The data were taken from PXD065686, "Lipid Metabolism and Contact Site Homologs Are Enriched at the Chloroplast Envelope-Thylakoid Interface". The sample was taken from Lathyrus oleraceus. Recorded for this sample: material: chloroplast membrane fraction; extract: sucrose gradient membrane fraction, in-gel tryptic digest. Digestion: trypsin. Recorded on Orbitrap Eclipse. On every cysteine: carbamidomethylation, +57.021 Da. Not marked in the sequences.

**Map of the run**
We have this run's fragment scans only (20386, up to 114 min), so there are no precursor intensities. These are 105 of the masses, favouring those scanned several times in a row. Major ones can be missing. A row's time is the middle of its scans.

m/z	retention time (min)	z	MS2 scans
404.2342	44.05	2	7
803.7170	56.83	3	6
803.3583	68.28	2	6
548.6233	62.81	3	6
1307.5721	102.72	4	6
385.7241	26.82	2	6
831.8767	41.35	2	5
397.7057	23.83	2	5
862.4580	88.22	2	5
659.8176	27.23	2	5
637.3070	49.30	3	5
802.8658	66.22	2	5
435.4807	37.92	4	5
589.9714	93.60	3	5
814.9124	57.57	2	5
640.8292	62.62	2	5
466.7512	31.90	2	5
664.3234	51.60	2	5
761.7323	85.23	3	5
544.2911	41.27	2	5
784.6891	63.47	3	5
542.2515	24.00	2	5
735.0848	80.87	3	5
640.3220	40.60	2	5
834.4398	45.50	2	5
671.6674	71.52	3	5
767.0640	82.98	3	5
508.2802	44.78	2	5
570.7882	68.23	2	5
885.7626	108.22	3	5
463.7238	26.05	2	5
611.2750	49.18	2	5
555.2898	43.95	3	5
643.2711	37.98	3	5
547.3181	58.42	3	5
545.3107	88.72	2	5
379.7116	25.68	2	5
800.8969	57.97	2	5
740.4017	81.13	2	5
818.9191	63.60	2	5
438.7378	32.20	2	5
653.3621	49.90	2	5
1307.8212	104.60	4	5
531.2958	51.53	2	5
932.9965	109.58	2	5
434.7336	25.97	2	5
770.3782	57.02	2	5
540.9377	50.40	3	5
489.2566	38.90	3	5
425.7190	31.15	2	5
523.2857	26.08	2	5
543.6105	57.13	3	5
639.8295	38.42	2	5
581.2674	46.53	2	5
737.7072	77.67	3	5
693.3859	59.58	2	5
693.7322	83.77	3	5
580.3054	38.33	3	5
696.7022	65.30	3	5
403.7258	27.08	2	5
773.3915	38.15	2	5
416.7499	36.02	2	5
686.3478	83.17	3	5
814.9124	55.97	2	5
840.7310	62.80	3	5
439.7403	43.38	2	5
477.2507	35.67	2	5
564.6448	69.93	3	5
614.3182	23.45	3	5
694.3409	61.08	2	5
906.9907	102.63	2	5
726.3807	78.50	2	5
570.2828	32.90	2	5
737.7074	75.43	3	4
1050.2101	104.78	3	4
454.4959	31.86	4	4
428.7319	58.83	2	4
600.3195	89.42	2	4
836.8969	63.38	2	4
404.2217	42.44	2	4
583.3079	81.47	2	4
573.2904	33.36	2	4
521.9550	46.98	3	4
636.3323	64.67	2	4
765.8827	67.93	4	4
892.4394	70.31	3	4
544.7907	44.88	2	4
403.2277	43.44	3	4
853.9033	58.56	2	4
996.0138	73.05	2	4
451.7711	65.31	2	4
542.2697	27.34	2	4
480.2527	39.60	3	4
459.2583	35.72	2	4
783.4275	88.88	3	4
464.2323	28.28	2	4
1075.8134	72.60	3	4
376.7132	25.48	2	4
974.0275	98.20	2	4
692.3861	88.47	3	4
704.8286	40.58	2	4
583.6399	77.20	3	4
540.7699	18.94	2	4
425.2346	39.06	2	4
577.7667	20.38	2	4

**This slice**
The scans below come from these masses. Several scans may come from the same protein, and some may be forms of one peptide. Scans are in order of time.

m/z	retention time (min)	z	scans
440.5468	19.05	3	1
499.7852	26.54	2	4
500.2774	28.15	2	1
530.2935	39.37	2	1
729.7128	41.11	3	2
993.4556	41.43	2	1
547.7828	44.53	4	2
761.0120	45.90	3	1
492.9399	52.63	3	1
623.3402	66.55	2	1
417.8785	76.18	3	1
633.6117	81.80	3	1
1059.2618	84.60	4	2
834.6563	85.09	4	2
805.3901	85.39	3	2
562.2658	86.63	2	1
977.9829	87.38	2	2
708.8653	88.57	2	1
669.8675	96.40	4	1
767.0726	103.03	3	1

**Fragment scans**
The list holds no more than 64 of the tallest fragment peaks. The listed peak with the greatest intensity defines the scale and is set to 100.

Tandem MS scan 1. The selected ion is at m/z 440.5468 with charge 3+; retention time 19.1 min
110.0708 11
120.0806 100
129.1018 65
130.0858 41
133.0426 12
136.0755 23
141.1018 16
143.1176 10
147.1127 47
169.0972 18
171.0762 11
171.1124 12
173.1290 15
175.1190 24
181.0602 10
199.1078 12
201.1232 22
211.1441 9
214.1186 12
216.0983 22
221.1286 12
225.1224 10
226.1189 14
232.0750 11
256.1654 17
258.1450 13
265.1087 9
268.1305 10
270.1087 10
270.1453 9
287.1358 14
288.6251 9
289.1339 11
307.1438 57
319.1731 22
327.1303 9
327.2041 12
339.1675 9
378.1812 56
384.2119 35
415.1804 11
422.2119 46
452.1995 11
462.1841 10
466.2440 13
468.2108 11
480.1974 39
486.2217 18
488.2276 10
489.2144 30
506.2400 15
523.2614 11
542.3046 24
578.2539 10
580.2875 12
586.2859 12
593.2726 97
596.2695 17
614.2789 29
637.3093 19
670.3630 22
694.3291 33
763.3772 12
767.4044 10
Assignments: 147.1127 [y1]; 307.1438 [y2]; 378.1812 [y3]; 506.2400 [y4]; 593.2726 [y5]; 763.3772 [y7]; 169.0972 [b2]; 270.1453 [b3]; 486.2217 [b5]; 614.2789 [b7]; 129.1018 [y1-H2O]; 130.0858 [y1-NH3]; 289.1339 [y2-H2O]; 488.2276 [y4-H2O]; 489.2144 [y4-NH3]; 288.6251 [y5-NH3^2+]; 339.1675 [b4-H2O]; 468.2108 [b5-H2O]; 596.2695 [b7-H2O]; 141.1018 [a2]; 586.2859 [a7]; 258.1450 [internal GLS]; 287.1358 [internal SQA]; 415.1804 [internal PTSE]; 133.0426 [Imm-C(cam)]
Best candidate: APTSEAGLSQACK
Estimated confidence: 99%
Protein: Tocopherol cyclase (KIW84_050747, A0A9D5ACW0)
Likely co-fragmented peptide: HGGGGGGFGGGGFGSR, charge 3, m/z 440.87; its peaks: 175.1190 [y1]; 319.1731 [y3]; 466.2440 [y4]; 480.1974 [b7]; 523.2614 [y5]; 580.2875 [y6]; 637.3093 [y7]; 694.3291 [y8]

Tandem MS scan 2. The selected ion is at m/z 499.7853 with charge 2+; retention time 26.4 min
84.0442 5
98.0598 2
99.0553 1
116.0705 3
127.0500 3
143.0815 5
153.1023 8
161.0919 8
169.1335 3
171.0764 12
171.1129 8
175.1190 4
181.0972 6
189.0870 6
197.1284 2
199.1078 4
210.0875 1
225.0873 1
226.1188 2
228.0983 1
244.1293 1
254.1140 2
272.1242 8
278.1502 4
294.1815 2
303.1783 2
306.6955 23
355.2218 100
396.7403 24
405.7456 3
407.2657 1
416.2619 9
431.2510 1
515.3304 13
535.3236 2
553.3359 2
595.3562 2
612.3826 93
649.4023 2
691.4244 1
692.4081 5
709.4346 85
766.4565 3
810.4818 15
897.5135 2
Assignments: 175.1190 [y1]; 303.1783 [y2]; 416.2619 [y3]; 515.3304 [y4]; 612.3826 [y5]; 306.6955 [y5^2+]; 709.4346 [y6]; 355.2218 [y6^2+]; 810.4818 [y7]; 405.7456 [y7^2+]; 897.5135 [y8]; 189.0870 [b2]; 595.3562 [y5-NH3]; 692.4081 [y6-NH3]; 396.7403 [y7-H2O^2+]; 171.0764 [b2-H2O]; 272.1242 [b3-H2O]; 161.0919 [a2]; 169.1335 [internal PV-CO]; 171.1129 [internal TP-CO]; 181.0972 [internal TP-H2O]; 197.1284 [internal PV]; 199.1078 [internal TP]; 294.1815 [internal PPV]; 407.2657 [internal PPVL]; 535.3236 [internal PPVLQ]; 84.0442 [Imm-Q-NH3]
Best candidate: TSTPPVLQR
Estimated confidence: 99%
Protein: Tocopherol cyclase (KIW84_050747, A0A9D5ACW0)

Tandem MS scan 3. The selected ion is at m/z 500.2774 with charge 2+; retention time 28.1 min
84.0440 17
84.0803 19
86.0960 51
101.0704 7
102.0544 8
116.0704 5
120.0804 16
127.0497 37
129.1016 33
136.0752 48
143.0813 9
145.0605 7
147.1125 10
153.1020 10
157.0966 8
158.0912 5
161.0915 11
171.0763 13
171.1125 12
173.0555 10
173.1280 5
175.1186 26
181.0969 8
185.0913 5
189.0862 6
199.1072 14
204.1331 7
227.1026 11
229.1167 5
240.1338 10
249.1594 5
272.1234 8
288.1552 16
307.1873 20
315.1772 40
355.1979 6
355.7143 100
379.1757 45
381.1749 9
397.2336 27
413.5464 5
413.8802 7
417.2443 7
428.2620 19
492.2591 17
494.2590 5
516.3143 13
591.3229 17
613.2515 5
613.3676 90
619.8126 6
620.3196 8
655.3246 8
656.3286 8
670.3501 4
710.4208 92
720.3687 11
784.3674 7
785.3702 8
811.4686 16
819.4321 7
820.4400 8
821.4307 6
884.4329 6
Relative to scan 2, this peptide measures about 0.98 Da heavier. Shared peaks include that scan's b2 and y1. Moved by the same mass, divided by the ion's charge: that scan's y3 to 417.2443, y4 to 516.3143, y5 to 613.3676, y5^2+ to 307.1873, y6 to 710.4208.
Assignments: 175.1186 [y1]; 417.2443 [y3]; 516.3143 [y4]; 613.3676 [y5]; 307.1873 [y5^2+]; 710.4208 [y6]; 355.7143 [y6^2+]; 811.4686 [y7]; 189.0862 [b2]; 158.0912 [y1-NH3]; 397.2336 [y7-H2O^2+]; 171.0763 [b2-H2O]; 272.1234 [b3-H2O]; 161.0915 [a2]; 171.1125 [internal TP-CO]; 181.0969 [internal TP-H2O]; 199.1072 [internal TP]; 86.0960 [Imm-L/I]
Best candidate: TSTPPVLQ(deam)R
Estimated confidence: 98%
Protein: Tocopherol cyclase (KIW84_050747, A0A9D5ACW0)

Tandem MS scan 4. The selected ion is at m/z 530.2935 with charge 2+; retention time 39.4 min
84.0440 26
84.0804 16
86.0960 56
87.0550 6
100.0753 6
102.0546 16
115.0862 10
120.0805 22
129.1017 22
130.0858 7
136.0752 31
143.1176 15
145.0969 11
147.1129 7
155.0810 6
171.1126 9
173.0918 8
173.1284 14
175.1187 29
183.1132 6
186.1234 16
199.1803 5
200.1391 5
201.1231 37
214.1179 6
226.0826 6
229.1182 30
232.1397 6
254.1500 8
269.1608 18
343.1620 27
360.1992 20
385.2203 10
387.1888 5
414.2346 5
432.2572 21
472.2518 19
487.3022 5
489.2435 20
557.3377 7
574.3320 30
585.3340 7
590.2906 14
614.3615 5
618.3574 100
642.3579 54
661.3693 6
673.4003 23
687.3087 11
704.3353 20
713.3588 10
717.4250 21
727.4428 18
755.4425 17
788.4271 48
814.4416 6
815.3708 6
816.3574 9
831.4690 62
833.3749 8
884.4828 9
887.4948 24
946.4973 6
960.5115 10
Assignments: 175.1187 [y1]; 232.1397 [y2]; 432.2572 [y4]; 618.3574 [y6]; 717.4250 [y7]; 831.4690 [y8]; 960.5115 [y9]; 229.1182 [b2]; 343.1620 [b3]; 814.4416 [y8-NH3]; 201.1231 [a2]; 84.0440 [Imm-E-H2O]; 86.0960 [Imm-L/I]; 87.0550 [Imm-N]; 102.0546 [Imm-E]
Best candidate: VENVSVSLGR
Estimated confidence: 99%
Protein: phosphoglucomutase (alpha-D-glucose-1,6-bisphosphate-dependent) (KIW84_073332, A0A9D4VP54)
Likely co-fragmented peptide: RLDSIGLENTEANR, charge 3, m/z 529.94; its peaks: 360.1992 [y3]; 385.2203 [b3]; 472.2518 [b4]; 489.2435 [y4]; 585.3340 [b5]; 590.2906 [y5]; 642.3579 [b6]; 704.3353 [y6]; 755.4425 [b7]; 833.3749 [y7]; 884.4828 [b8]

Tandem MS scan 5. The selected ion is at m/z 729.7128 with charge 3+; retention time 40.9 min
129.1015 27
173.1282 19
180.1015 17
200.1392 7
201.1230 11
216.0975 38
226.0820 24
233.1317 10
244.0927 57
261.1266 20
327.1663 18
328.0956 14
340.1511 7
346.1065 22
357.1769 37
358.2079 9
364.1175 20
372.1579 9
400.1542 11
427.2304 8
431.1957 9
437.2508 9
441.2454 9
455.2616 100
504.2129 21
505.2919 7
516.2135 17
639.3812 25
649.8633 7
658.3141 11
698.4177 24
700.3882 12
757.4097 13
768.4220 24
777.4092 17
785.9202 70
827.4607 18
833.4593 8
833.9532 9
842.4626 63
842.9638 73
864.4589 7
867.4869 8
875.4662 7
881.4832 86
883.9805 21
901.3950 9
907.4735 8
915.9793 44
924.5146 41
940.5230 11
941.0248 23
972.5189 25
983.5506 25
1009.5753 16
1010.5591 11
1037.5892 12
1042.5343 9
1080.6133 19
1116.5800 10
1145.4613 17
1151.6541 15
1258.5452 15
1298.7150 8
Assignments: 358.2079 [y3]; 455.2616 [y4]; 881.4832 [y8]; 441.2454 [y8^2+]; 1009.5753 [y9]; 505.2919 [y9^2+]; 1080.6133 [y10]; 1151.6541 [y11]; 1298.7150 [y12]; 649.8633 [y12^2+]; 700.3882 [y13^2+]; 757.4097 [y14^2+]; 785.9202 [y15^2+]; 842.4626 [y16^2+]; 915.9793 [y17^2+]; 972.5189 [y18^2+]; 244.0927 [b2]; 357.1769 [b3]; 504.2129 [b4]; 129.1015 [y1-H2O]; 437.2508 [y4-H2O]; 864.4589 [y8-NH3]; 777.4092 [y15-NH3^2+]; 833.4593 [y16-H2O^2+]; 833.9532 [y16-NH3^2+]; 883.9805 [y17-CH4SO^2+]; 907.4735 [y17-NH3^2+]; 940.5230 [y18-CH4SO^2+]; 226.0820 [b2-H2O]; 340.1511 [b3-NH3]; 216.0975 [a2]; 200.1392 [internal AK]; 233.1317 [internal LM(ox)-CO]; 261.1266 [internal LM(ox)]; 427.2304 [internal KPNS]; 842.9638 [y16^2+ isotope]; 941.0248 [y18-CH4SO^2+ isotope]
Best candidate: NELM(ox)LGNTFAAKPNSKPPNK
Estimated confidence: 99%
Protein: Tocopherol cyclase (KIW84_050747, A0A9D5ACW0)

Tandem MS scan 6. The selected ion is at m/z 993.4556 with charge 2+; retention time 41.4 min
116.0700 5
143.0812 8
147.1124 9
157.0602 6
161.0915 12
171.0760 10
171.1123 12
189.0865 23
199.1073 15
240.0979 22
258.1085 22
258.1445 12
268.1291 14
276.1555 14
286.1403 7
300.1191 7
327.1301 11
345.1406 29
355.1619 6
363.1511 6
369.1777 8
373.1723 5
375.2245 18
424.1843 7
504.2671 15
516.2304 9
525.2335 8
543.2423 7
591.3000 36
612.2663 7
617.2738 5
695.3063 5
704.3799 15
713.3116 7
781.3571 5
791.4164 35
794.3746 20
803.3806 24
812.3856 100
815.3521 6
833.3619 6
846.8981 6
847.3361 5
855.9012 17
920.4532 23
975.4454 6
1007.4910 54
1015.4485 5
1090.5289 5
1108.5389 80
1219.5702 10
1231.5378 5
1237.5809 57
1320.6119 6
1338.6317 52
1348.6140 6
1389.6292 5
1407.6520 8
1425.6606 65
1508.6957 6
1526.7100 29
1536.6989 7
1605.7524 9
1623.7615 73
Assignments: 147.1124 [y1]; 276.1555 [y2]; 375.2245 [y3]; 504.2671 [y4]; 591.3000 [y5]; 704.3799 [y6]; 791.4164 [y7]; 920.4532 [y8]; 1007.4910 [y9]; 1108.5389 [y10]; 1237.5809 [y11]; 1338.6317 [y12]; 1425.6606 [y13]; 1526.7100 [y14]; 1623.7615 [y15]; 812.3856 [y15^2+]; 855.9012 [y16^2+]; 189.0865 [b2]; 363.1511 [b4]; 258.1445 [y2-H2O]; 1090.5289 [y10-H2O]; 1219.5702 [y11-H2O]; 1320.6119 [y12-H2O]; 1407.6520 [y13-H2O]; 1508.6957 [y14-H2O]; 1605.7524 [y15-H2O]; 803.3806 [y15-H2O^2+]; 846.8981 [y16-H2O^2+]; 171.0760 [b2-H2O]; 258.1085 [b3-H2O]; 345.1406 [b4-H2O]; 543.2423 [b6-H2O]; 161.0915 [a2]; 171.1123 [internal PT-CO]; 199.1073 [internal PT]; 268.1291 [internal SPT-H2O]; 286.1403 [internal SPT]; 373.1723 [internal TSSP]; 516.2304 [internal PTSTE]
Best candidate: STSSPTSTETSESLSEVEK
Estimated confidence: 99%
Protein: AB hydrolase-1 domain-containing protein (KIW84_063530, A0A9D4WA28)

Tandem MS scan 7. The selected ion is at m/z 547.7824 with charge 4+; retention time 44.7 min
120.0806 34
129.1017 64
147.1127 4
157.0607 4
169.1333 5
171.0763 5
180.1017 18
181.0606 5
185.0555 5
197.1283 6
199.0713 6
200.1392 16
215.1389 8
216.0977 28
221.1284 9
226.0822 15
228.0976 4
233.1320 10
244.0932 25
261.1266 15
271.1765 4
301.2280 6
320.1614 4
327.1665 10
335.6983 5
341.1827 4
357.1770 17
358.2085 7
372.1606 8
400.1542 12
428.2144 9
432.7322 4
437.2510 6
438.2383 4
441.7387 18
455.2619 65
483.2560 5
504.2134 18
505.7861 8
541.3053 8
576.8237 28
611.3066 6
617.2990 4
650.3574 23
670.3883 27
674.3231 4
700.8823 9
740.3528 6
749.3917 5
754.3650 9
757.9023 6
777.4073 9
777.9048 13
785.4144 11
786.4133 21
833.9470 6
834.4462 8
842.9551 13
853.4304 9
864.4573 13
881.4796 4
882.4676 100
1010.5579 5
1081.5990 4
Relative to scan 5, this peptide measures about 0.98 Da heavier. Recurring here: scan 5's b2, b3, b4, y3 and y4. Moved by the same mass, divided by the ion's charge: that scan's y8 to 882.4676, y8^2+ to 441.7387, y9 to 1010.5579, y9^2+ to 505.7861, y10 to 1081.5990.
Assignments: 147.1127 [y1]; 358.2085 [y3]; 455.2619 [y4]; 670.3883 [y6]; 335.6983 [y6^2+]; 785.4144 [y7]; 882.4676 [y8]; 441.7387 [y8^2+]; 1010.5579 [y9]; 505.7861 [y9^2+]; 1081.5990 [y10]; 541.3053 [y10^2+]; 576.8237 [y11^2+]; 650.3574 [y12^2+]; 700.8823 [y13^2+]; 757.9023 [y14^2+]; 786.4133 [y15^2+]; 842.9551 [y16^2+]; 244.0932 [b2]; 357.1770 [b3]; 504.2134 [b4]; 617.2990 [b5]; 674.3231 [b6]; 129.1017 [y1-H2O]; 341.1827 [y3-NH3]; 437.2510 [y4-H2O]; 438.2383 [y4-NH3]; 864.4573 [y8-H2O]; 432.7322 [y8-H2O^2+]; 749.3917 [y14-NH3^2+]; 777.4073 [y15-H2O^2+]; 777.9048 [y15-NH3^2+]; 833.9470 [y16-H2O^2+]; 834.4462 [y16-NH3^2+]; 226.0822 [b2-H2O]; 216.0977 [a2]; 200.1392 [internal AK]; 233.1320 [internal LM(ox)-CO]; 261.1266 [internal LM(ox)]; 271.1765 [internal AAK]; 320.1614 [internal TFA]; 428.2144 [internal KPN(deam)S]; 120.0806 [Imm-F]
Best candidate: NELM(ox)LGNTFAAKPN(deam)SKPPNK
Estimated confidence: 99%
Protein: Tocopherol cyclase (KIW84_050747, A0A9D5ACW0)

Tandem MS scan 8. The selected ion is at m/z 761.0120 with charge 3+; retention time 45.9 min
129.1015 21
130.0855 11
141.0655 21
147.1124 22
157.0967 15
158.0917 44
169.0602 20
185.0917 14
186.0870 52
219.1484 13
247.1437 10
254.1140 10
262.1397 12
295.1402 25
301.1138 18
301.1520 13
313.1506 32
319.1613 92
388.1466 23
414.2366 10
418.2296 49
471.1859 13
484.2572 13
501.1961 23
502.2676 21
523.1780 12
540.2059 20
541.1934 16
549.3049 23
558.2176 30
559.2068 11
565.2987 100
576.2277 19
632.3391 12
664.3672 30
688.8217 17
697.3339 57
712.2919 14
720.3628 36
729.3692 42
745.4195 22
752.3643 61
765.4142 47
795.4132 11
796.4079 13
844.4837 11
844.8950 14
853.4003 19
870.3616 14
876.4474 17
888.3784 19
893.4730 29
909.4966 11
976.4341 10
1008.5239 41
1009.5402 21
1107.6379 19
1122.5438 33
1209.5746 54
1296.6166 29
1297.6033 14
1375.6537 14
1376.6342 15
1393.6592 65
Assignments: 147.1124 [y1]; 262.1397 [y2]; 319.1613 [y3]; 418.2296 [y4]; 565.2987 [y5]; 664.3672 [y6]; 765.4142 [y7]; 893.4730 [y8]; 1122.5438 [y10]; 1209.5746 [y11]; 1296.6166 [y12]; 1393.6592 [y13]; 697.3339 [y13^2+]; 853.4003 [y16^2+]; 186.0870 [b2]; 301.1138 [b3]; 388.1466 [b4]; 576.2277 [b6]; 129.1015 [y1-H2O]; 130.0855 [y1-NH3]; 301.1520 [y3-H2O]; 876.4474 [y8-NH3]; 1375.6537 [y13-H2O]; 1376.6342 [y13-NH3]; 688.8217 [y13-NH3^2+]; 844.8950 [y16-NH3^2+]; 169.0602 [b2-NH3]; 471.1859 [b5-H2O]; 558.2176 [b6-H2O]; 870.3616 [b9-H2O]; 158.0917 [a2]; 157.0967 [internal VG]; 185.0917 [internal SP]; 219.1484 [internal VF-CO]; 247.1437 [internal VF]; 295.1402 [internal PTN-H2O]; 313.1506 [internal PTN]; 501.1961 [internal PSSND]
Best candidate: NADSTSPTNPSSNDQTVFVGDK
Estimated confidence: 99%
Protein: Transmembrane protein (KIW84_060497, A0A9D4W0B2)

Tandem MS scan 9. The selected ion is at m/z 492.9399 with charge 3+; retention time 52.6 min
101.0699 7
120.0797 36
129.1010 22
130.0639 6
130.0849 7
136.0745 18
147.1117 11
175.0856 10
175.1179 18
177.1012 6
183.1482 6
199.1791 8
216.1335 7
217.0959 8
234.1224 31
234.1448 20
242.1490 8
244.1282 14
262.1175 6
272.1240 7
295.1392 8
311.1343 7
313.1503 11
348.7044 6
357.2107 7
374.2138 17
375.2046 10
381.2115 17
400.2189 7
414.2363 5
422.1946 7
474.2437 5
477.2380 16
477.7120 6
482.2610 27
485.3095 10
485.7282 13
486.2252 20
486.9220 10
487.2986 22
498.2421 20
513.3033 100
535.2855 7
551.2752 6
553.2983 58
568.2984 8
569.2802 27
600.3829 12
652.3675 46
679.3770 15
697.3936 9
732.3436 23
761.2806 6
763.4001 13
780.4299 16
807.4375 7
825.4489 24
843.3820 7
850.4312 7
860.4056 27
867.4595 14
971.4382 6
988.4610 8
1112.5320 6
Assignments: 147.1117 [y1]; 234.1448 [y2]; 381.2115 [y3]; 482.2610 [y4]; 553.2983 [y5]; 652.3675 [y6]; 780.4299 [y7]; 867.4595 [y8]; 244.1282 [b2]; 400.2189 [b4]; 513.3033 [b5]; 697.3936 [b7]; 825.4489 [b8]; 129.1010 [y1-H2O]; 130.0849 [y1-NH3]; 535.2855 [y5-H2O]; 763.4001 [y7-NH3]; 850.4312 [y8-NH3]; 474.2437 [y9-NH3^2+]; 679.3770 [b7-H2O]; 807.4375 [b8-H2O]; 216.1335 [a2]; 485.3095 [a5]; 272.1240 [internal DVG]; 295.1392 [internal PSQ-H2O]; 313.1503 [internal PSQ]; 101.0699 [Imm-Q]; 120.0797 [Imm-F]
Best candidate: KDVGLPSQVATFSK
Estimated confidence: 99%
Protein: Variant 2, Protein NEOXANTHIN-DEFICIENT 1 (KIW84_010045, A0A9D5BDR4)
Likely co-fragmented peptide: NFLLQQYAGHER, charge 3, m/z 492.58; its peaks: 175.1179 [y1]; 262.1175 [b2]; 375.2046 [b3]; 498.2421 [y4]; 569.2802 [y5]; 732.3436 [y6]; 860.4056 [y7]; 988.4610 [y8]

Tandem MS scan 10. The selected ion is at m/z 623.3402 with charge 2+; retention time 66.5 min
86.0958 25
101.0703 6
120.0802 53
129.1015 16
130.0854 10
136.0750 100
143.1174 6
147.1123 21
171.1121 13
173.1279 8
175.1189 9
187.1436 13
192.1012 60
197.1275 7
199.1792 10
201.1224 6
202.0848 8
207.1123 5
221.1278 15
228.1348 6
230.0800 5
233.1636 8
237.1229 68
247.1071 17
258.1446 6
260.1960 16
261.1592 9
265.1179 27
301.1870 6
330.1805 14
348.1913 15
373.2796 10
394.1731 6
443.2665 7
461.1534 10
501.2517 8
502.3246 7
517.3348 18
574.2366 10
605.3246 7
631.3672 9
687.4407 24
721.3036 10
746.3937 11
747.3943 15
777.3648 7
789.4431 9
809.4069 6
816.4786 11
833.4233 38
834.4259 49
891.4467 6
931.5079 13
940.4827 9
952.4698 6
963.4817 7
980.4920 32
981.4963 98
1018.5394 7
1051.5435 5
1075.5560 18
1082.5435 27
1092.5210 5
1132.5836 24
Assignments: 147.1123 [y1]; 260.1960 [y2]; 373.2796 [y3]; 517.3348 [y5]; 687.4407 [y7]; 816.4786 [y8]; 931.5079 [y9]; 1018.5394 [y10]; 1075.5560 [y11]; 1132.5836 [y12]; 171.1121 [b2]; 228.1348 [b3]; 129.1015 [y1-H2O]; 130.0854 [y1-NH3]; 143.1174 [a2]; 258.1446 [internal IGS]; 86.0958 [Imm-L/I]
Best candidate: LGGSDEGIGSLIK
Estimated confidence: 99%
Protein: phosphoglucomutase (alpha-D-glucose-1,6-bisphosphate-dependent) (KIW84_073332, A0A9D4VP54)
Likely co-fragmented peptide: YTFSDEELIK, charge 2, m/z 622.81; its peaks: 265.1179 [b2]; 502.3246 [y4]; 631.3672 [y5]; 746.3937 [y6]; 833.4233 [y7]; 980.4920 [y8]

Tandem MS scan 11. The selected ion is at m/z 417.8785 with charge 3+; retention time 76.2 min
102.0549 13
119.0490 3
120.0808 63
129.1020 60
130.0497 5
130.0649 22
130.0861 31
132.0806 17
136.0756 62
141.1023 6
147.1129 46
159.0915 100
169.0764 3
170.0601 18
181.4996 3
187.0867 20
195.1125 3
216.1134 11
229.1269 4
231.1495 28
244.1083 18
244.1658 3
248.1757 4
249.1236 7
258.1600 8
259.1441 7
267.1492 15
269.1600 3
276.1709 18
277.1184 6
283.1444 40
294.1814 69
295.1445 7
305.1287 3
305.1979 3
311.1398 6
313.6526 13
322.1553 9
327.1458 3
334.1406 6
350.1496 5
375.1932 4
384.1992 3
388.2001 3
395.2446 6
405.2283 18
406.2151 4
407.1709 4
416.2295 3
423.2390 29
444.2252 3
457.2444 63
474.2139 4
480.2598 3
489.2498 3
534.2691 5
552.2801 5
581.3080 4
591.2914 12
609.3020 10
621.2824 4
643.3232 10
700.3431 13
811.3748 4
Assignments: 147.1129 [y1]; 294.1814 [y2]; 457.2444 [y3]; 229.1269 [y3^2+]; 643.3232 [y4]; 700.3431 [y5]; 276.1709 [b2]; 423.2390 [b3]; 552.2801 [b4]; 609.3020 [b5]; 129.1020 [y1-H2O]; 130.0861 [y1-NH3]; 313.6526 [y4-NH3^2+]; 811.3748 [y6-H2O]; 258.1600 [b2-H2O]; 259.1441 [b2-NH3]; 405.2283 [b3-H2O]; 406.2151 [b3-NH3]; 534.2691 [b4-H2O]; 591.2914 [b5-H2O]; 248.1757 [a2]; 395.2446 [a3]; 581.3080 [a5]; 216.1134 [internal GW-CO]; 244.1083 [internal GW]; 249.1236 [internal FE-CO]; 267.1492 [internal FF-CO]; 277.1184 [internal FE]; 283.1444 [internal YF-CO]; 295.1445 [internal FF]; 311.1398 [internal YF]; 322.1553 [internal WY-CO]; 334.1406 [internal FEG]; 350.1496 [internal WY]; 407.1709 [internal GWY]; 102.0549 [Imm-E]; 120.0808 [Imm-F]; 136.0756 [Imm-Y]; 159.0915 [Imm-W]
Best candidate: KFFEGWYFK
Estimated confidence: 99%
Protein: Tocopherol cyclase (KIW84_050747, A0A9D5ACW0)

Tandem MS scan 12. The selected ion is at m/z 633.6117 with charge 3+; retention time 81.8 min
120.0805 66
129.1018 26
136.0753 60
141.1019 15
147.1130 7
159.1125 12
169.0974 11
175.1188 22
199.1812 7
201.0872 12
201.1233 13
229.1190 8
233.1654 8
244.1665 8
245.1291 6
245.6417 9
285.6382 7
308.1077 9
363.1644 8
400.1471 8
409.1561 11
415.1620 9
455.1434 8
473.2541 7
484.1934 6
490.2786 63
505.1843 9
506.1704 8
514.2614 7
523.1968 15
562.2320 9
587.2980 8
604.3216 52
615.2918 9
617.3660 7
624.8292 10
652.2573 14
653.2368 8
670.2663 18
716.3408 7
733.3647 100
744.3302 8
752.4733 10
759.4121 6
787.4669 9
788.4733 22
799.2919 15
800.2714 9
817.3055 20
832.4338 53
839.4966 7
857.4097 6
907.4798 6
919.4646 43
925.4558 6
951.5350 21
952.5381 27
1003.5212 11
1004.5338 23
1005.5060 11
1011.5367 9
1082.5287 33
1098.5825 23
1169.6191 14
Assignments: 175.1188 [y1]; 490.2786 [y4]; 245.6417 [y4^2+]; 604.3216 [y5]; 733.3647 [y6]; 832.4338 [y7]; 919.4646 [y8]; 1082.5287 [y9]; 615.2918 [y10^2+]; 363.1644 [b3]; 523.1968 [b4]; 670.2663 [b5]; 817.3055 [b6]; 473.2541 [y4-NH3]; 587.2980 [y5-NH3]; 716.3408 [y6-NH3]; 505.1843 [b4-H2O]; 506.1704 [b4-NH3]; 652.2573 [b5-H2O]; 653.2368 [b5-NH3]; 799.2919 [b6-H2O]; 800.2714 [b6-NH3]; 141.1019 [internal PA-CO]; 169.0974 [internal PA]; 201.1233 [internal VE-CO]; 229.1190 [internal VE]; 308.1077 [internal FC]; 455.1434 [internal CFM(ox)]; 120.0805 [Imm-F]; 136.0753 [Imm-Y]
Best candidate: QSFCFM(ox)YSVENPAFR
Estimated confidence: 99%
Protein: Tocopherol cyclase (KIW84_050747, A0A9D5ACW0)

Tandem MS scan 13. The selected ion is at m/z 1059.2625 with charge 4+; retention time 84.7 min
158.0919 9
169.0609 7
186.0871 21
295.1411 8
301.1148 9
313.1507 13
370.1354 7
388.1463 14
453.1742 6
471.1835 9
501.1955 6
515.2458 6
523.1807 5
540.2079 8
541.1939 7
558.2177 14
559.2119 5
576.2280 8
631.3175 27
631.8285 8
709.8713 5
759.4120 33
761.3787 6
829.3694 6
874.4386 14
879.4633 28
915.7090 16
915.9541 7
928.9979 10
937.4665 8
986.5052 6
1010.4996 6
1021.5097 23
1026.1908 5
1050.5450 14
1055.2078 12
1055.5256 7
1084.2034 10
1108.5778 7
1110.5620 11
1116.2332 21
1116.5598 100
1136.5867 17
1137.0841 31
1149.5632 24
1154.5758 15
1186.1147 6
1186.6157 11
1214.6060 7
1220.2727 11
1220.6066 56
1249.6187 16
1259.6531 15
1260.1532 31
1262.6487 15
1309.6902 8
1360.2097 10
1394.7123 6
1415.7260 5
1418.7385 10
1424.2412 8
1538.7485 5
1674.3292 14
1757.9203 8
Against scan 8, the neutral mass is about 1953.01 Da heavier. The peaks in common include that scan's b2, b3, b4 and b6.
Assignments: 631.3175 [y6]; 759.4120 [y7]; 874.4386 [y8]; 1021.5097 [y9]; 1149.5632 [y10]; 1262.6487 [y11]; 631.8285 [y11^2+]; 1418.7385 [y13]; 709.8713 [y13^2+]; 1757.9203 [y16]; 879.4633 [y16^2+]; 928.9979 [y17^2+]; 986.5052 [y18^2+]; 1136.5867 [y21^2+]; 1186.1147 [y22^2+]; 1259.6531 [y23^2+]; 1116.2332 [y31^3+]; 1220.2727 [y34^3+]; 186.0871 [b2]; 301.1148 [b3]; 388.1463 [b4]; 576.2280 [b6]; 169.0609 [b2-NH3]; 370.1354 [b4-H2O]; 471.1835 [b5-H2O]; 558.2177 [b6-H2O]; 158.0919 [a2]; 295.1411 [internal PTN-H2O]; 313.1507 [internal PTN]; 501.1955 [internal PSSND]; 1137.0841 [y21^2+ isotope]; 1186.6157 [y22^2+ isotope]; 1260.1532 [y23^2+ isotope]
Best candidate: NADSTSPTNPSSNDQTVFVGDKDVPLEGVIQFDKPNSSAR
Estimated confidence: 90%
Protein: Transmembrane protein (KIW84_060497, A0A9D4W0B2)

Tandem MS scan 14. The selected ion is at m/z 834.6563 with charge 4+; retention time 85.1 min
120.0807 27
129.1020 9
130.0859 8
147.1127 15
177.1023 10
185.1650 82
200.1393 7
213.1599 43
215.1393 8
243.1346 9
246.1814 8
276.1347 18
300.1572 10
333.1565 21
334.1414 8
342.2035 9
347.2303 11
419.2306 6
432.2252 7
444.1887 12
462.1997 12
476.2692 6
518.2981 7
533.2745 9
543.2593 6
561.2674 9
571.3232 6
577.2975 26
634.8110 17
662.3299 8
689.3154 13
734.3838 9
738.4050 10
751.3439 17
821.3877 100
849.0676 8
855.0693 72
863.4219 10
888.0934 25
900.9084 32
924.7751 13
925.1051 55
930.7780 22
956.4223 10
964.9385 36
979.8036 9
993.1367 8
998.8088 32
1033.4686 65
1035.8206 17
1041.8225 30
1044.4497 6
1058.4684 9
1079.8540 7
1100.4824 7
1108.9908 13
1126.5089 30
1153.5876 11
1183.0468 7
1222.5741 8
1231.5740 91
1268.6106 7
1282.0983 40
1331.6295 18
Assignments: 147.1127 [y1]; 246.1814 [y2]; 347.2303 [y3]; 476.2692 [y4]; 738.4050 [y6]; 1153.5876 [y10]; 577.2975 [y10^2+]; 1268.6106 [y11]; 634.8110 [y11^2+]; 900.9084 [y16^2+]; 964.9385 [y17^2+]; 1033.4686 [y18^2+]; 689.3154 [y18^3+]; 1126.5089 [y19^2+]; 751.3439 [y19^3+]; 1183.0468 [y20^2+]; 1231.5740 [y21^2+]; 821.3877 [y21^3+]; 1282.0983 [y22^2+]; 855.0693 [y22^3+]; 1331.6295 [y23^2+]; 888.0934 [y23^3+]; 930.7780 [y24^3+]; 979.8036 [y25^3+]; 998.8088 [y26^3+]; 1041.8225 [y27^3+]; 213.1599 [b2]; 342.2035 [b3]; 129.1020 [y1-H2O]; 130.0859 [y1-NH3]; 956.4223 [y17-NH3^2+]; 1222.5741 [y21-H2O^2+]; 185.1650 [a2]; 215.1393 [internal LE-CO]; 243.1346 [internal LE]; 276.1347 [internal FQ]; 300.1572 [internal LEG]; 333.1565 [internal GFQ]; 334.1414 [internal EGF]; 432.2252 [internal GFQV]; 462.1997 [internal EGFQ]; 120.0807 [Imm-F]
Best candidate: VLEGFQVTPLWHQGSICDDGRSDYVETVK
Estimated confidence: 99%
Protein: Tocopherol cyclase (KIW84_050747, A0A9D5ACW0)

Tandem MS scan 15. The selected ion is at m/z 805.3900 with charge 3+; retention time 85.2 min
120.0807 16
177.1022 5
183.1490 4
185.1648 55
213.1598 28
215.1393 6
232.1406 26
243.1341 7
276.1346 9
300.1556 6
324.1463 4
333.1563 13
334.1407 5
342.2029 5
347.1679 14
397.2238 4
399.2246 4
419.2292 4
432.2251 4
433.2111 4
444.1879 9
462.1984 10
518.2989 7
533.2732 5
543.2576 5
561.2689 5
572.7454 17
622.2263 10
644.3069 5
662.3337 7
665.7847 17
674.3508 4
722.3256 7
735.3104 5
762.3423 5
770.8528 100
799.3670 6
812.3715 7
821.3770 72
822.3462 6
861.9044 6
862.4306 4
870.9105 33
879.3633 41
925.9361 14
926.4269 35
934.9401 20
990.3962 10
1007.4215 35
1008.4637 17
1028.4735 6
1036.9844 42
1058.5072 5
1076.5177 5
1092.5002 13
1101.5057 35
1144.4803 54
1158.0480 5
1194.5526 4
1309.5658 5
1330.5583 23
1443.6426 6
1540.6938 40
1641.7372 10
Compared with scan 14, the neutral mass is about 921.45 Da lighter. Recurring here: that scan's b2 and b3. Shifted by that mass, divided by the ion's charge: scan 14's y10 to 232.1406 (y2 here), y11 to 347.1679 (y3 here), y18^2+ to 572.7454 (y10^2+ here), y19^2+ to 665.7847 (y11^2+ here), y20^2+ to 722.3256 (y12^2+ here).
Assignments: 232.1406 [y2]; 347.1679 [y3]; 462.1984 [y4]; 622.2263 [y5]; 735.3104 [y6]; 822.3462 [y7]; 879.3633 [y8]; 1007.4215 [y9]; 1144.4803 [y10]; 572.7454 [y10^2+]; 1330.5583 [y11]; 665.7847 [y11^2+]; 1443.6426 [y12]; 722.3256 [y12^2+]; 1540.6938 [y13]; 770.8528 [y13^2+]; 1641.7372 [y14]; 821.3770 [y14^2+]; 870.9105 [y15^2+]; 934.9401 [y16^2+]; 1036.9844 [y18^2+]; 1101.5057 [y19^2+]; 1158.0480 [y20^2+]; 213.1598 [b2]; 342.2029 [b3]; 399.2246 [b4]; 674.3508 [b6]; 444.1879 [y4-H2O]; 990.3962 [y9-NH3]; 762.3423 [y13-NH3^2+]; 812.3715 [y14-H2O^2+]; 861.9044 [y15-H2O^2+]; 925.9361 [y16-H2O^2+]; 926.4269 [y16-NH3^2+]; 1028.4735 [y18-NH3^2+]; 1092.5002 [y19-H2O^2+]; 185.1648 [a2]; 215.1393 [internal LE-CO]; 243.1341 [internal LE]; 276.1346 [internal FQ]; 300.1556 [internal LEG]; 324.1463 [internal WH]; 333.1563 [internal GFQ]; 334.1407 [internal EGF]; 397.2238 [internal PLW]; 432.2251 [internal GFQV]; 120.0807 [Imm-F]
Best candidate: VLEGFQVTPLWHQGSICDDGR
Estimated confidence: 99%
Protein: Tocopherol cyclase (KIW84_050747, A0A9D5ACW0)

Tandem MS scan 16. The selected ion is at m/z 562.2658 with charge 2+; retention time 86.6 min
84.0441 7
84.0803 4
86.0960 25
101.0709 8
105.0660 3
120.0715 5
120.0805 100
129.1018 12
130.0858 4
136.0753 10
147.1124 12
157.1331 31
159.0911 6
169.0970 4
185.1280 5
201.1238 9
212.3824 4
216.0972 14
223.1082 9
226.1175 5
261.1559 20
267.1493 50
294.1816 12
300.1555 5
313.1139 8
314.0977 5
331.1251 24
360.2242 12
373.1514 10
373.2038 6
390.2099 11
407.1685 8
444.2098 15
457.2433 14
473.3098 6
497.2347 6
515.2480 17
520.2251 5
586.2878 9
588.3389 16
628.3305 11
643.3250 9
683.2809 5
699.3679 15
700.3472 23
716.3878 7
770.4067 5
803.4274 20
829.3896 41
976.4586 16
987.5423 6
Relative to scan 11, the neutral mass is about 128.10 Da lighter. The peaks in common include that scan's y1, y2, y3, y4 and y5.
Assignments: 147.1124 [y1]; 294.1816 [y2]; 457.2433 [y3]; 643.3250 [y4]; 700.3472 [y5]; 829.3896 [y6]; 976.4586 [y7]; 129.1018 [y1-H2O]; 130.0858 [y1-NH3]; 267.1493 [a2]; 373.1514 [internal EGW]; 84.0441 [Imm-E-H2O]; 84.0803 [Imm-K-NH3]; 120.0805 [Imm-F]; 136.0753 [Imm-Y]; 159.0911 [Imm-W]
Best candidate: FFEGWYFK
Estimated confidence: 99%
Protein: Tocopherol cyclase (KIW84_050747, A0A9D5ACW0)
Likely co-fragmented peptide: ALDSQIAALSQDIVNK, charge 3, m/z 562.64; its peaks: 185.1280 [b2]; 261.1559 [y2]; 300.1555 [b3]; 360.2242 [y3]; 473.3098 [y4]; 515.2480 [b5]; 588.3389 [y5]; 628.3305 [b6]; 699.3679 [b7]; 770.4067 [b8]; 803.4274 [y7]; 987.5423 [y9]

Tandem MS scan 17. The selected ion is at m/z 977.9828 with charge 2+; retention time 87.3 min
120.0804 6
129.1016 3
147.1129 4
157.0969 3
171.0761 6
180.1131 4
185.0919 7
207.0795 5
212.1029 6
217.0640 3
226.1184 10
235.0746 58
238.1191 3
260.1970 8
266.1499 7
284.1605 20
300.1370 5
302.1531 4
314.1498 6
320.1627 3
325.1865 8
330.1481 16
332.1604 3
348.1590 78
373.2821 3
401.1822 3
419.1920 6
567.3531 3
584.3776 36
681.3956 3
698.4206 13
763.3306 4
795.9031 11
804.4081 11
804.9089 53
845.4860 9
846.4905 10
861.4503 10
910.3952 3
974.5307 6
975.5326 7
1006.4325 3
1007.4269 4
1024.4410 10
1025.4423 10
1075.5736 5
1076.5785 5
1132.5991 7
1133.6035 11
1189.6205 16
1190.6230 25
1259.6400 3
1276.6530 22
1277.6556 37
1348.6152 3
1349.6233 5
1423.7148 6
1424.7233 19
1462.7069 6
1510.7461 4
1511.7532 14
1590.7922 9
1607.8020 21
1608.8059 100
Assignments: 147.1129 [y1]; 260.1970 [y2]; 373.2821 [y3]; 584.3776 [y5]; 698.4206 [y6]; 845.4860 [y7]; 974.5307 [y8]; 1075.5736 [y9]; 1132.5991 [y10]; 1189.6205 [y11]; 1276.6530 [y12]; 1423.7148 [y13]; 1510.7461 [y14]; 1607.8020 [y15]; 804.4081 [y15^2+]; 235.0746 [b2]; 348.1590 [b3]; 129.1016 [y1-H2O]; 567.3531 [y5-NH3]; 681.3956 [y6-NH3]; 1259.6400 [y12-NH3]; 1590.7922 [y15-NH3]; 171.0761 [b2-CH4SO]; 217.0640 [b2-H2O]; 284.1605 [b3-CH4SO]; 330.1481 [b3-H2O]; 207.0795 [a2]; 320.1627 [a3]; 157.0969 [internal PS-CO]; 185.0919 [internal PS]; 212.1029 [internal NP]; 314.1498 [internal PSF-H2O]; 325.1865 [internal PNL]; 332.1604 [internal PSF]; 419.1920 [internal PSFS]; 120.0804 [Imm-F]; 846.4905 [y7 isotope]; 975.5326 [y8 isotope]; 1076.5785 [y9 isotope]
Best candidate: M(ox)SLPSFSGGTEFNPNLLK
Estimated confidence: 99%
Protein: Variant 2, Protein NEOXANTHIN-DEFICIENT 1 (KIW84_010045, A0A9D5BDR4)

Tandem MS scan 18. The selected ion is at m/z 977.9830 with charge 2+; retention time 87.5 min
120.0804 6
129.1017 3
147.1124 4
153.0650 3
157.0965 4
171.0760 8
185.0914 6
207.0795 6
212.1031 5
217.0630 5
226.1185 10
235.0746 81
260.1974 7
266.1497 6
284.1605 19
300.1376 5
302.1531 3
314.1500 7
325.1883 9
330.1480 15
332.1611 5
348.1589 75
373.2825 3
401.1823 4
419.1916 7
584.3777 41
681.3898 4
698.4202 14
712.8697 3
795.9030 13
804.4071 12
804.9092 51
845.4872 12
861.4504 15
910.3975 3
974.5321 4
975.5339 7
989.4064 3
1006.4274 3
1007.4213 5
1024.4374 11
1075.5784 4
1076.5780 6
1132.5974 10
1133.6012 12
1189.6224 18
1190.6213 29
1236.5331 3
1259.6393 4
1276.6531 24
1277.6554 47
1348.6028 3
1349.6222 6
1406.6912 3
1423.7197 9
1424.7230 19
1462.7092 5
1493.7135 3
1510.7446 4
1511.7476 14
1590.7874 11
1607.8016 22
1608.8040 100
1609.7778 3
Same precursor as scan 17 and at about the same time. Recurring here: scan 17's y9, y10, y11, y12, y13, y14, y15 and y15^2+.
Assignments: 147.1124 [y1]; 260.1974 [y2]; 373.2825 [y3]; 584.3777 [y5]; 698.4202 [y6]; 845.4872 [y7]; 974.5321 [y8]; 1075.5784 [y9]; 1132.5974 [y10]; 1189.6224 [y11]; 1276.6531 [y12]; 1423.7197 [y13]; 1510.7446 [y14]; 1607.8016 [y15]; 804.4071 [y15^2+]; 235.0746 [b2]; 348.1589 [b3]; 129.1017 [y1-H2O]; 681.3898 [y6-NH3]; 1406.6912 [y13-NH3]; 1493.7135 [y14-NH3]; 1590.7874 [y15-NH3]; 171.0760 [b2-CH4SO]; 217.0630 [b2-H2O]; 284.1605 [b3-CH4SO]; 330.1480 [b3-H2O]; 207.0795 [a2]; 157.0965 [internal PS-CO]; 185.0914 [internal PS]; 212.1031 [internal NP]; 314.1500 [internal PSF-H2O]; 325.1883 [internal PNL]; 332.1611 [internal PSF]; 419.1916 [internal PSFS]; 120.0804 [Imm-F]; 1133.6012 [y10 isotope]
Best candidate: M(ox)SLPSFSGGTEFNPNLLK
Estimated confidence: 99%
Protein: Variant 2, Protein NEOXANTHIN-DEFICIENT 1 (KIW84_010045, A0A9D5BDR4)

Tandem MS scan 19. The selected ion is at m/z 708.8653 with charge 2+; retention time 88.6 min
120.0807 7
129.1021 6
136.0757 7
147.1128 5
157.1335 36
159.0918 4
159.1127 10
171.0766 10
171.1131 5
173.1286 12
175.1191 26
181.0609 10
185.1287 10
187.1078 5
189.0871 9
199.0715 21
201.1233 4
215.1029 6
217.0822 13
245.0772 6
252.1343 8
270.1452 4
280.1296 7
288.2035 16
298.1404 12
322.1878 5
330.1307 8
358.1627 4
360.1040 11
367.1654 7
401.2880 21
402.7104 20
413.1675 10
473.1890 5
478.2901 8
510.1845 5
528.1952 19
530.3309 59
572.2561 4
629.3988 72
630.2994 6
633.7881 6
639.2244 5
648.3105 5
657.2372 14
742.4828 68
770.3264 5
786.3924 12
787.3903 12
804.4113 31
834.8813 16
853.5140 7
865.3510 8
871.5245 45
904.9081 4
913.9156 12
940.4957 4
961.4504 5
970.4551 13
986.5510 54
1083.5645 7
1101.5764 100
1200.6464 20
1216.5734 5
Assignments: 175.1191 [y1]; 288.2035 [y2]; 401.2880 [y3]; 530.3309 [y4]; 629.3988 [y5]; 742.4828 [y6]; 871.5245 [y7]; 986.5510 [y8]; 1101.5764 [y9]; 1200.6464 [y10]; 217.0822 [b2]; 853.5140 [y7-H2O]; 1083.5645 [y9-H2O]; 199.0715 [b2-H2O]; 298.1404 [b3-H2O]; 413.1675 [b4-H2O]; 528.1952 [b5-H2O]; 657.2372 [b6-H2O]; 770.3264 [b7-H2O]; 189.0871 [a2]; 159.1127 [internal SV-CO]; 187.1078 [internal SV]; 215.1029 [internal VD]; 245.0772 [internal DE]; 330.1307 [internal VDD]; 358.1627 [internal DEL]; 360.1040 [internal DDE]; 473.1890 [internal DDEL]
Best candidate: ESVDDELVEIIR
Estimated confidence: 99%
Protein: AB hydrolase-1 domain-containing protein (KIW84_063530, A0A9D4WA28)

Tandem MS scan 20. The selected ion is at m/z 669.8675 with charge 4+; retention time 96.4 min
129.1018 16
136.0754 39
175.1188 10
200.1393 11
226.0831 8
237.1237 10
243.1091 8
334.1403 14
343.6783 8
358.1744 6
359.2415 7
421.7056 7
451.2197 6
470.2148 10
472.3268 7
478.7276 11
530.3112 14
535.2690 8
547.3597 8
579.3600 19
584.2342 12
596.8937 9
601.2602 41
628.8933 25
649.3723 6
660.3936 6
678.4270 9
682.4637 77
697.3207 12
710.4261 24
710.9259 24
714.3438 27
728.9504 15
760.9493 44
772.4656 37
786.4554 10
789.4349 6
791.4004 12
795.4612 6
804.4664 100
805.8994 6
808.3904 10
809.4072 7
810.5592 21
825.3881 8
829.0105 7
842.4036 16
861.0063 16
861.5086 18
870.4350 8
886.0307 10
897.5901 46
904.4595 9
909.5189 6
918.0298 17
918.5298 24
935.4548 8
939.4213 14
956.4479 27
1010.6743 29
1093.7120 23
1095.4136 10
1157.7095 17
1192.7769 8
Assignments: 175.1188 [y1]; 359.2415 [y3]; 472.3268 [y4]; 682.4637 [y6]; 810.5592 [y7]; 897.5901 [y8]; 1010.6743 [y9]; 1157.7095 [y10]; 579.3600 [y10^2+]; 628.8933 [y11^2+]; 710.4261 [y12^2+]; 760.9493 [y13^2+]; 804.4664 [y14^2+]; 861.0063 [y15^2+]; 918.0298 [y16^2+]; 358.1744 [b3]; 601.2602 [b5]; 714.3438 [b6]; 842.4036 [b7]; 421.7056 [b7^2+]; 956.4479 [b8]; 478.7276 [b8^2+]; 535.2690 [b9^2+]; 1093.7120 [y10-CH4SO]; 547.3597 [y10-CH4SO^2+]; 1192.7769 [y11-CH4SO]; 596.8937 [y11-CH4SO^2+]; 678.4270 [y12-CH4SO^2+]; 728.9504 [y13-CH4SO^2+]; 772.4656 [y14-CH4SO^2+]; 795.4612 [y14-H2O^2+]; 829.0105 [y15-CH4SO^2+]; 886.0307 [y16-CH4SO^2+]; 909.5189 [y16-NH3^2+]; 584.2342 [b5-NH3]; 697.3207 [b6-NH3]; 939.4213 [b8-NH3]; 470.2148 [b8-NH3^2+]; 243.1091 [internal QN]; 451.2197 [internal STYV]; 136.0754 [Imm-Y]; 710.9259 [y12^2+ isotope]; 861.5086 [y15^2+ isotope]; 918.5298 [y16^2+ isotope]
Best candidate: DNKNEIQNLSTYVM(ox)LSKPILALR
Estimated confidence: 99%
Protein: Variant 2, Protein NEOXANTHIN-DEFICIENT 1 (KIW84_010045, A0A9D5BDR4)
Likely co-fragmented peptide: RPIYYDEGTRPM(ox)LYDEGLEITK, charge 4, m/z 669.58; its peaks: 530.3112 [b4]; 660.3936 [y6]; 789.4349 [y7]; 904.4595 [y8]

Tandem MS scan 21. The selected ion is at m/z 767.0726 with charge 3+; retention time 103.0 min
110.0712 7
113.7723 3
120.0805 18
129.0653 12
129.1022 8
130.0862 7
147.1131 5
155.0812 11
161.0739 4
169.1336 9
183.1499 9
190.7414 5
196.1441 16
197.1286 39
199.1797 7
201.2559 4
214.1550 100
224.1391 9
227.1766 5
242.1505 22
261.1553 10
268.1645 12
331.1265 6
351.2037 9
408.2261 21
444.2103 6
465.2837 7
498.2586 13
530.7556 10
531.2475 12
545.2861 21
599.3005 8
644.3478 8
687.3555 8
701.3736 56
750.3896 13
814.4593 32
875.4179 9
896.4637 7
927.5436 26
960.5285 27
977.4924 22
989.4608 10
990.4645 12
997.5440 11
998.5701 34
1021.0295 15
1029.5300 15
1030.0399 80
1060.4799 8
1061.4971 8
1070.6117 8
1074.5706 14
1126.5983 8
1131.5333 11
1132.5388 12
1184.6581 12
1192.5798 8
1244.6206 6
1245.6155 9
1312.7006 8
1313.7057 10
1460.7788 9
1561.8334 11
Assignments: 147.1131 [y1]; 261.1553 [y3]; 408.2261 [y4]; 545.2861 [y5]; 644.3478 [y6]; 701.3736 [y7]; 814.4593 [y8]; 927.5436 [y9]; 998.5701 [y10]; 1312.7006 [y13]; 1029.5300 [y20^2+]; 242.1505 [b2]; 129.1022 [y1-H2O]; 130.0862 [y1-NH3]; 1021.0295 [y20-NH3^2+]; 224.1391 [b2-H2O]; 214.1550 [a2]; 155.0812 [internal PG]; 199.1797 [internal LI-CO]; 227.1766 [internal LI]; 268.1645 [internal IPG]; 498.2586 [internal PGLTE]; 599.3005 [internal PGLTET]; 110.0712 [Imm-H]; 120.0805 [Imm-F]; 1313.7057 [y13 isotope]
Best candidate: QIPGLTETFENAALIGVHFGGK
Estimated confidence: 99%
Protein: Tocopherol cyclase (KIW84_050747, A0A9D5ACW0)

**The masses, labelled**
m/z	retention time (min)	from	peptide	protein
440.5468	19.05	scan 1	APTSEAGLSQACK	Tocopherol cyclase (A0A9D5ACW0)
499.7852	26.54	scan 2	TSTPPVLQR	Tocopherol cyclase (A0A9D5ACW0)
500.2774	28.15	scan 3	TSTPPVLQ(deam)R	Tocopherol cyclase (A0A9D5ACW0)
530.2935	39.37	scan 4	VENVSVSLGR	phosphoglucomutase (alpha-D-glucose-1,6-bisphosphate-dependent) (A0A9D4VP54)
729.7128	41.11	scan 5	NELM(ox)LGNTFAAKPNSKPPNK	Tocopherol cyclase (A0A9D5ACW0)
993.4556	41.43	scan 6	STSSPTSTETSESLSEVEK	AB hydrolase-1 domain-containing protein (A0A9D4WA28)
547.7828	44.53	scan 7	NELM(ox)LGNTFAAKPN(deam)SKPPNK	Tocopherol cyclase (A0A9D5ACW0)
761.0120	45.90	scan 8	NADSTSPTNPSSNDQTVFVGDK	Transmembrane protein (A0A9D4W0B2)
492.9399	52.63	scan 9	KDVGLPSQVATFSK	Variant 2, Protein NEOXANTHIN-DEFICIENT 1 (A0A9D5BDR4)
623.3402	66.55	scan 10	LGGSDEGIGSLIK	phosphoglucomutase (alpha-D-glucose-1,6-bisphosphate-dependent) (A0A9D4VP54)
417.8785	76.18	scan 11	KFFEGWYFK	Tocopherol cyclase (A0A9D5ACW0)
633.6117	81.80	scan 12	QSFCFM(ox)YSVENPAFR	Tocopherol cyclase (A0A9D5ACW0)
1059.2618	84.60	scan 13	NADSTSPTNPSSNDQTVFVGDKDVPLEGVIQFDKPNSSAR	Transmembrane protein (A0A9D4W0B2)
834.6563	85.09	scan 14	VLEGFQVTPLWHQGSICDDGRSDYVETVK	Tocopherol cyclase (A0A9D5ACW0)
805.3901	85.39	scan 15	VLEGFQVTPLWHQGSICDDGR	Tocopherol cyclase (A0A9D5ACW0)
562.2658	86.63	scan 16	FFEGWYFK	Tocopherol cyclase (A0A9D5ACW0)
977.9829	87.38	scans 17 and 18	M(ox)SLPSFSGGTEFNPNLLK	Variant 2, Protein NEOXANTHIN-DEFICIENT 1 (A0A9D5BDR4)
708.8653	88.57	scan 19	ESVDDELVEIIR	AB hydrolase-1 domain-containing protein (A0A9D4WA28)
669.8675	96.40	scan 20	DNKNEIQNLSTYVM(ox)LSKPILALR	Variant 2, Protein NEOXANTHIN-DEFICIENT 1 (A0A9D5BDR4)
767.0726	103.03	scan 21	QIPGLTETFENAALIGVHFGGK	Tocopherol cyclase (A0A9D5ACW0)

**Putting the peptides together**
- Scans 1, 2, 3, 5, 7, 11, 12, 14, 15, 16 and 21: 9 peptides of Tocopherol cyclase (KIW84_050747, A0A9D5ACW0). These scans cover residues 94-102, 110-124, 169-188, 199-227, 331-352, 399-411 and 460-468 of its 491 residues.
- Scans 4 and 10: 2 peptides of phosphoglucomutase (alpha-D-glucose-1,6-bisphosphate-dependent) (KIW84_073332, A0A9D4VP54). These scans cover residues 122-131 and 459-471 of its 620 residues.
- Scans 6 and 19: 2 peptides of AB hydrolase-1 domain-containing protein (KIW84_063530, A0A9D4WA28). These scans cover residues 79-97 and 295-306 of its 406 residues.
- Scans 8 and 13: 2 peptides of Transmembrane protein (KIW84_060497, A0A9D4W0B2). These scans cover residues 55-94 of its 250 residues.
- Scans 9, 17, 18 and 20: 3 peptides of Variant 2, Protein NEOXANTHIN-DEFICIENT 1 (KIW84_010045, A0A9D5BDR4). These scans cover residues 140-153, 218-235 and 282-304 of its 334 residues.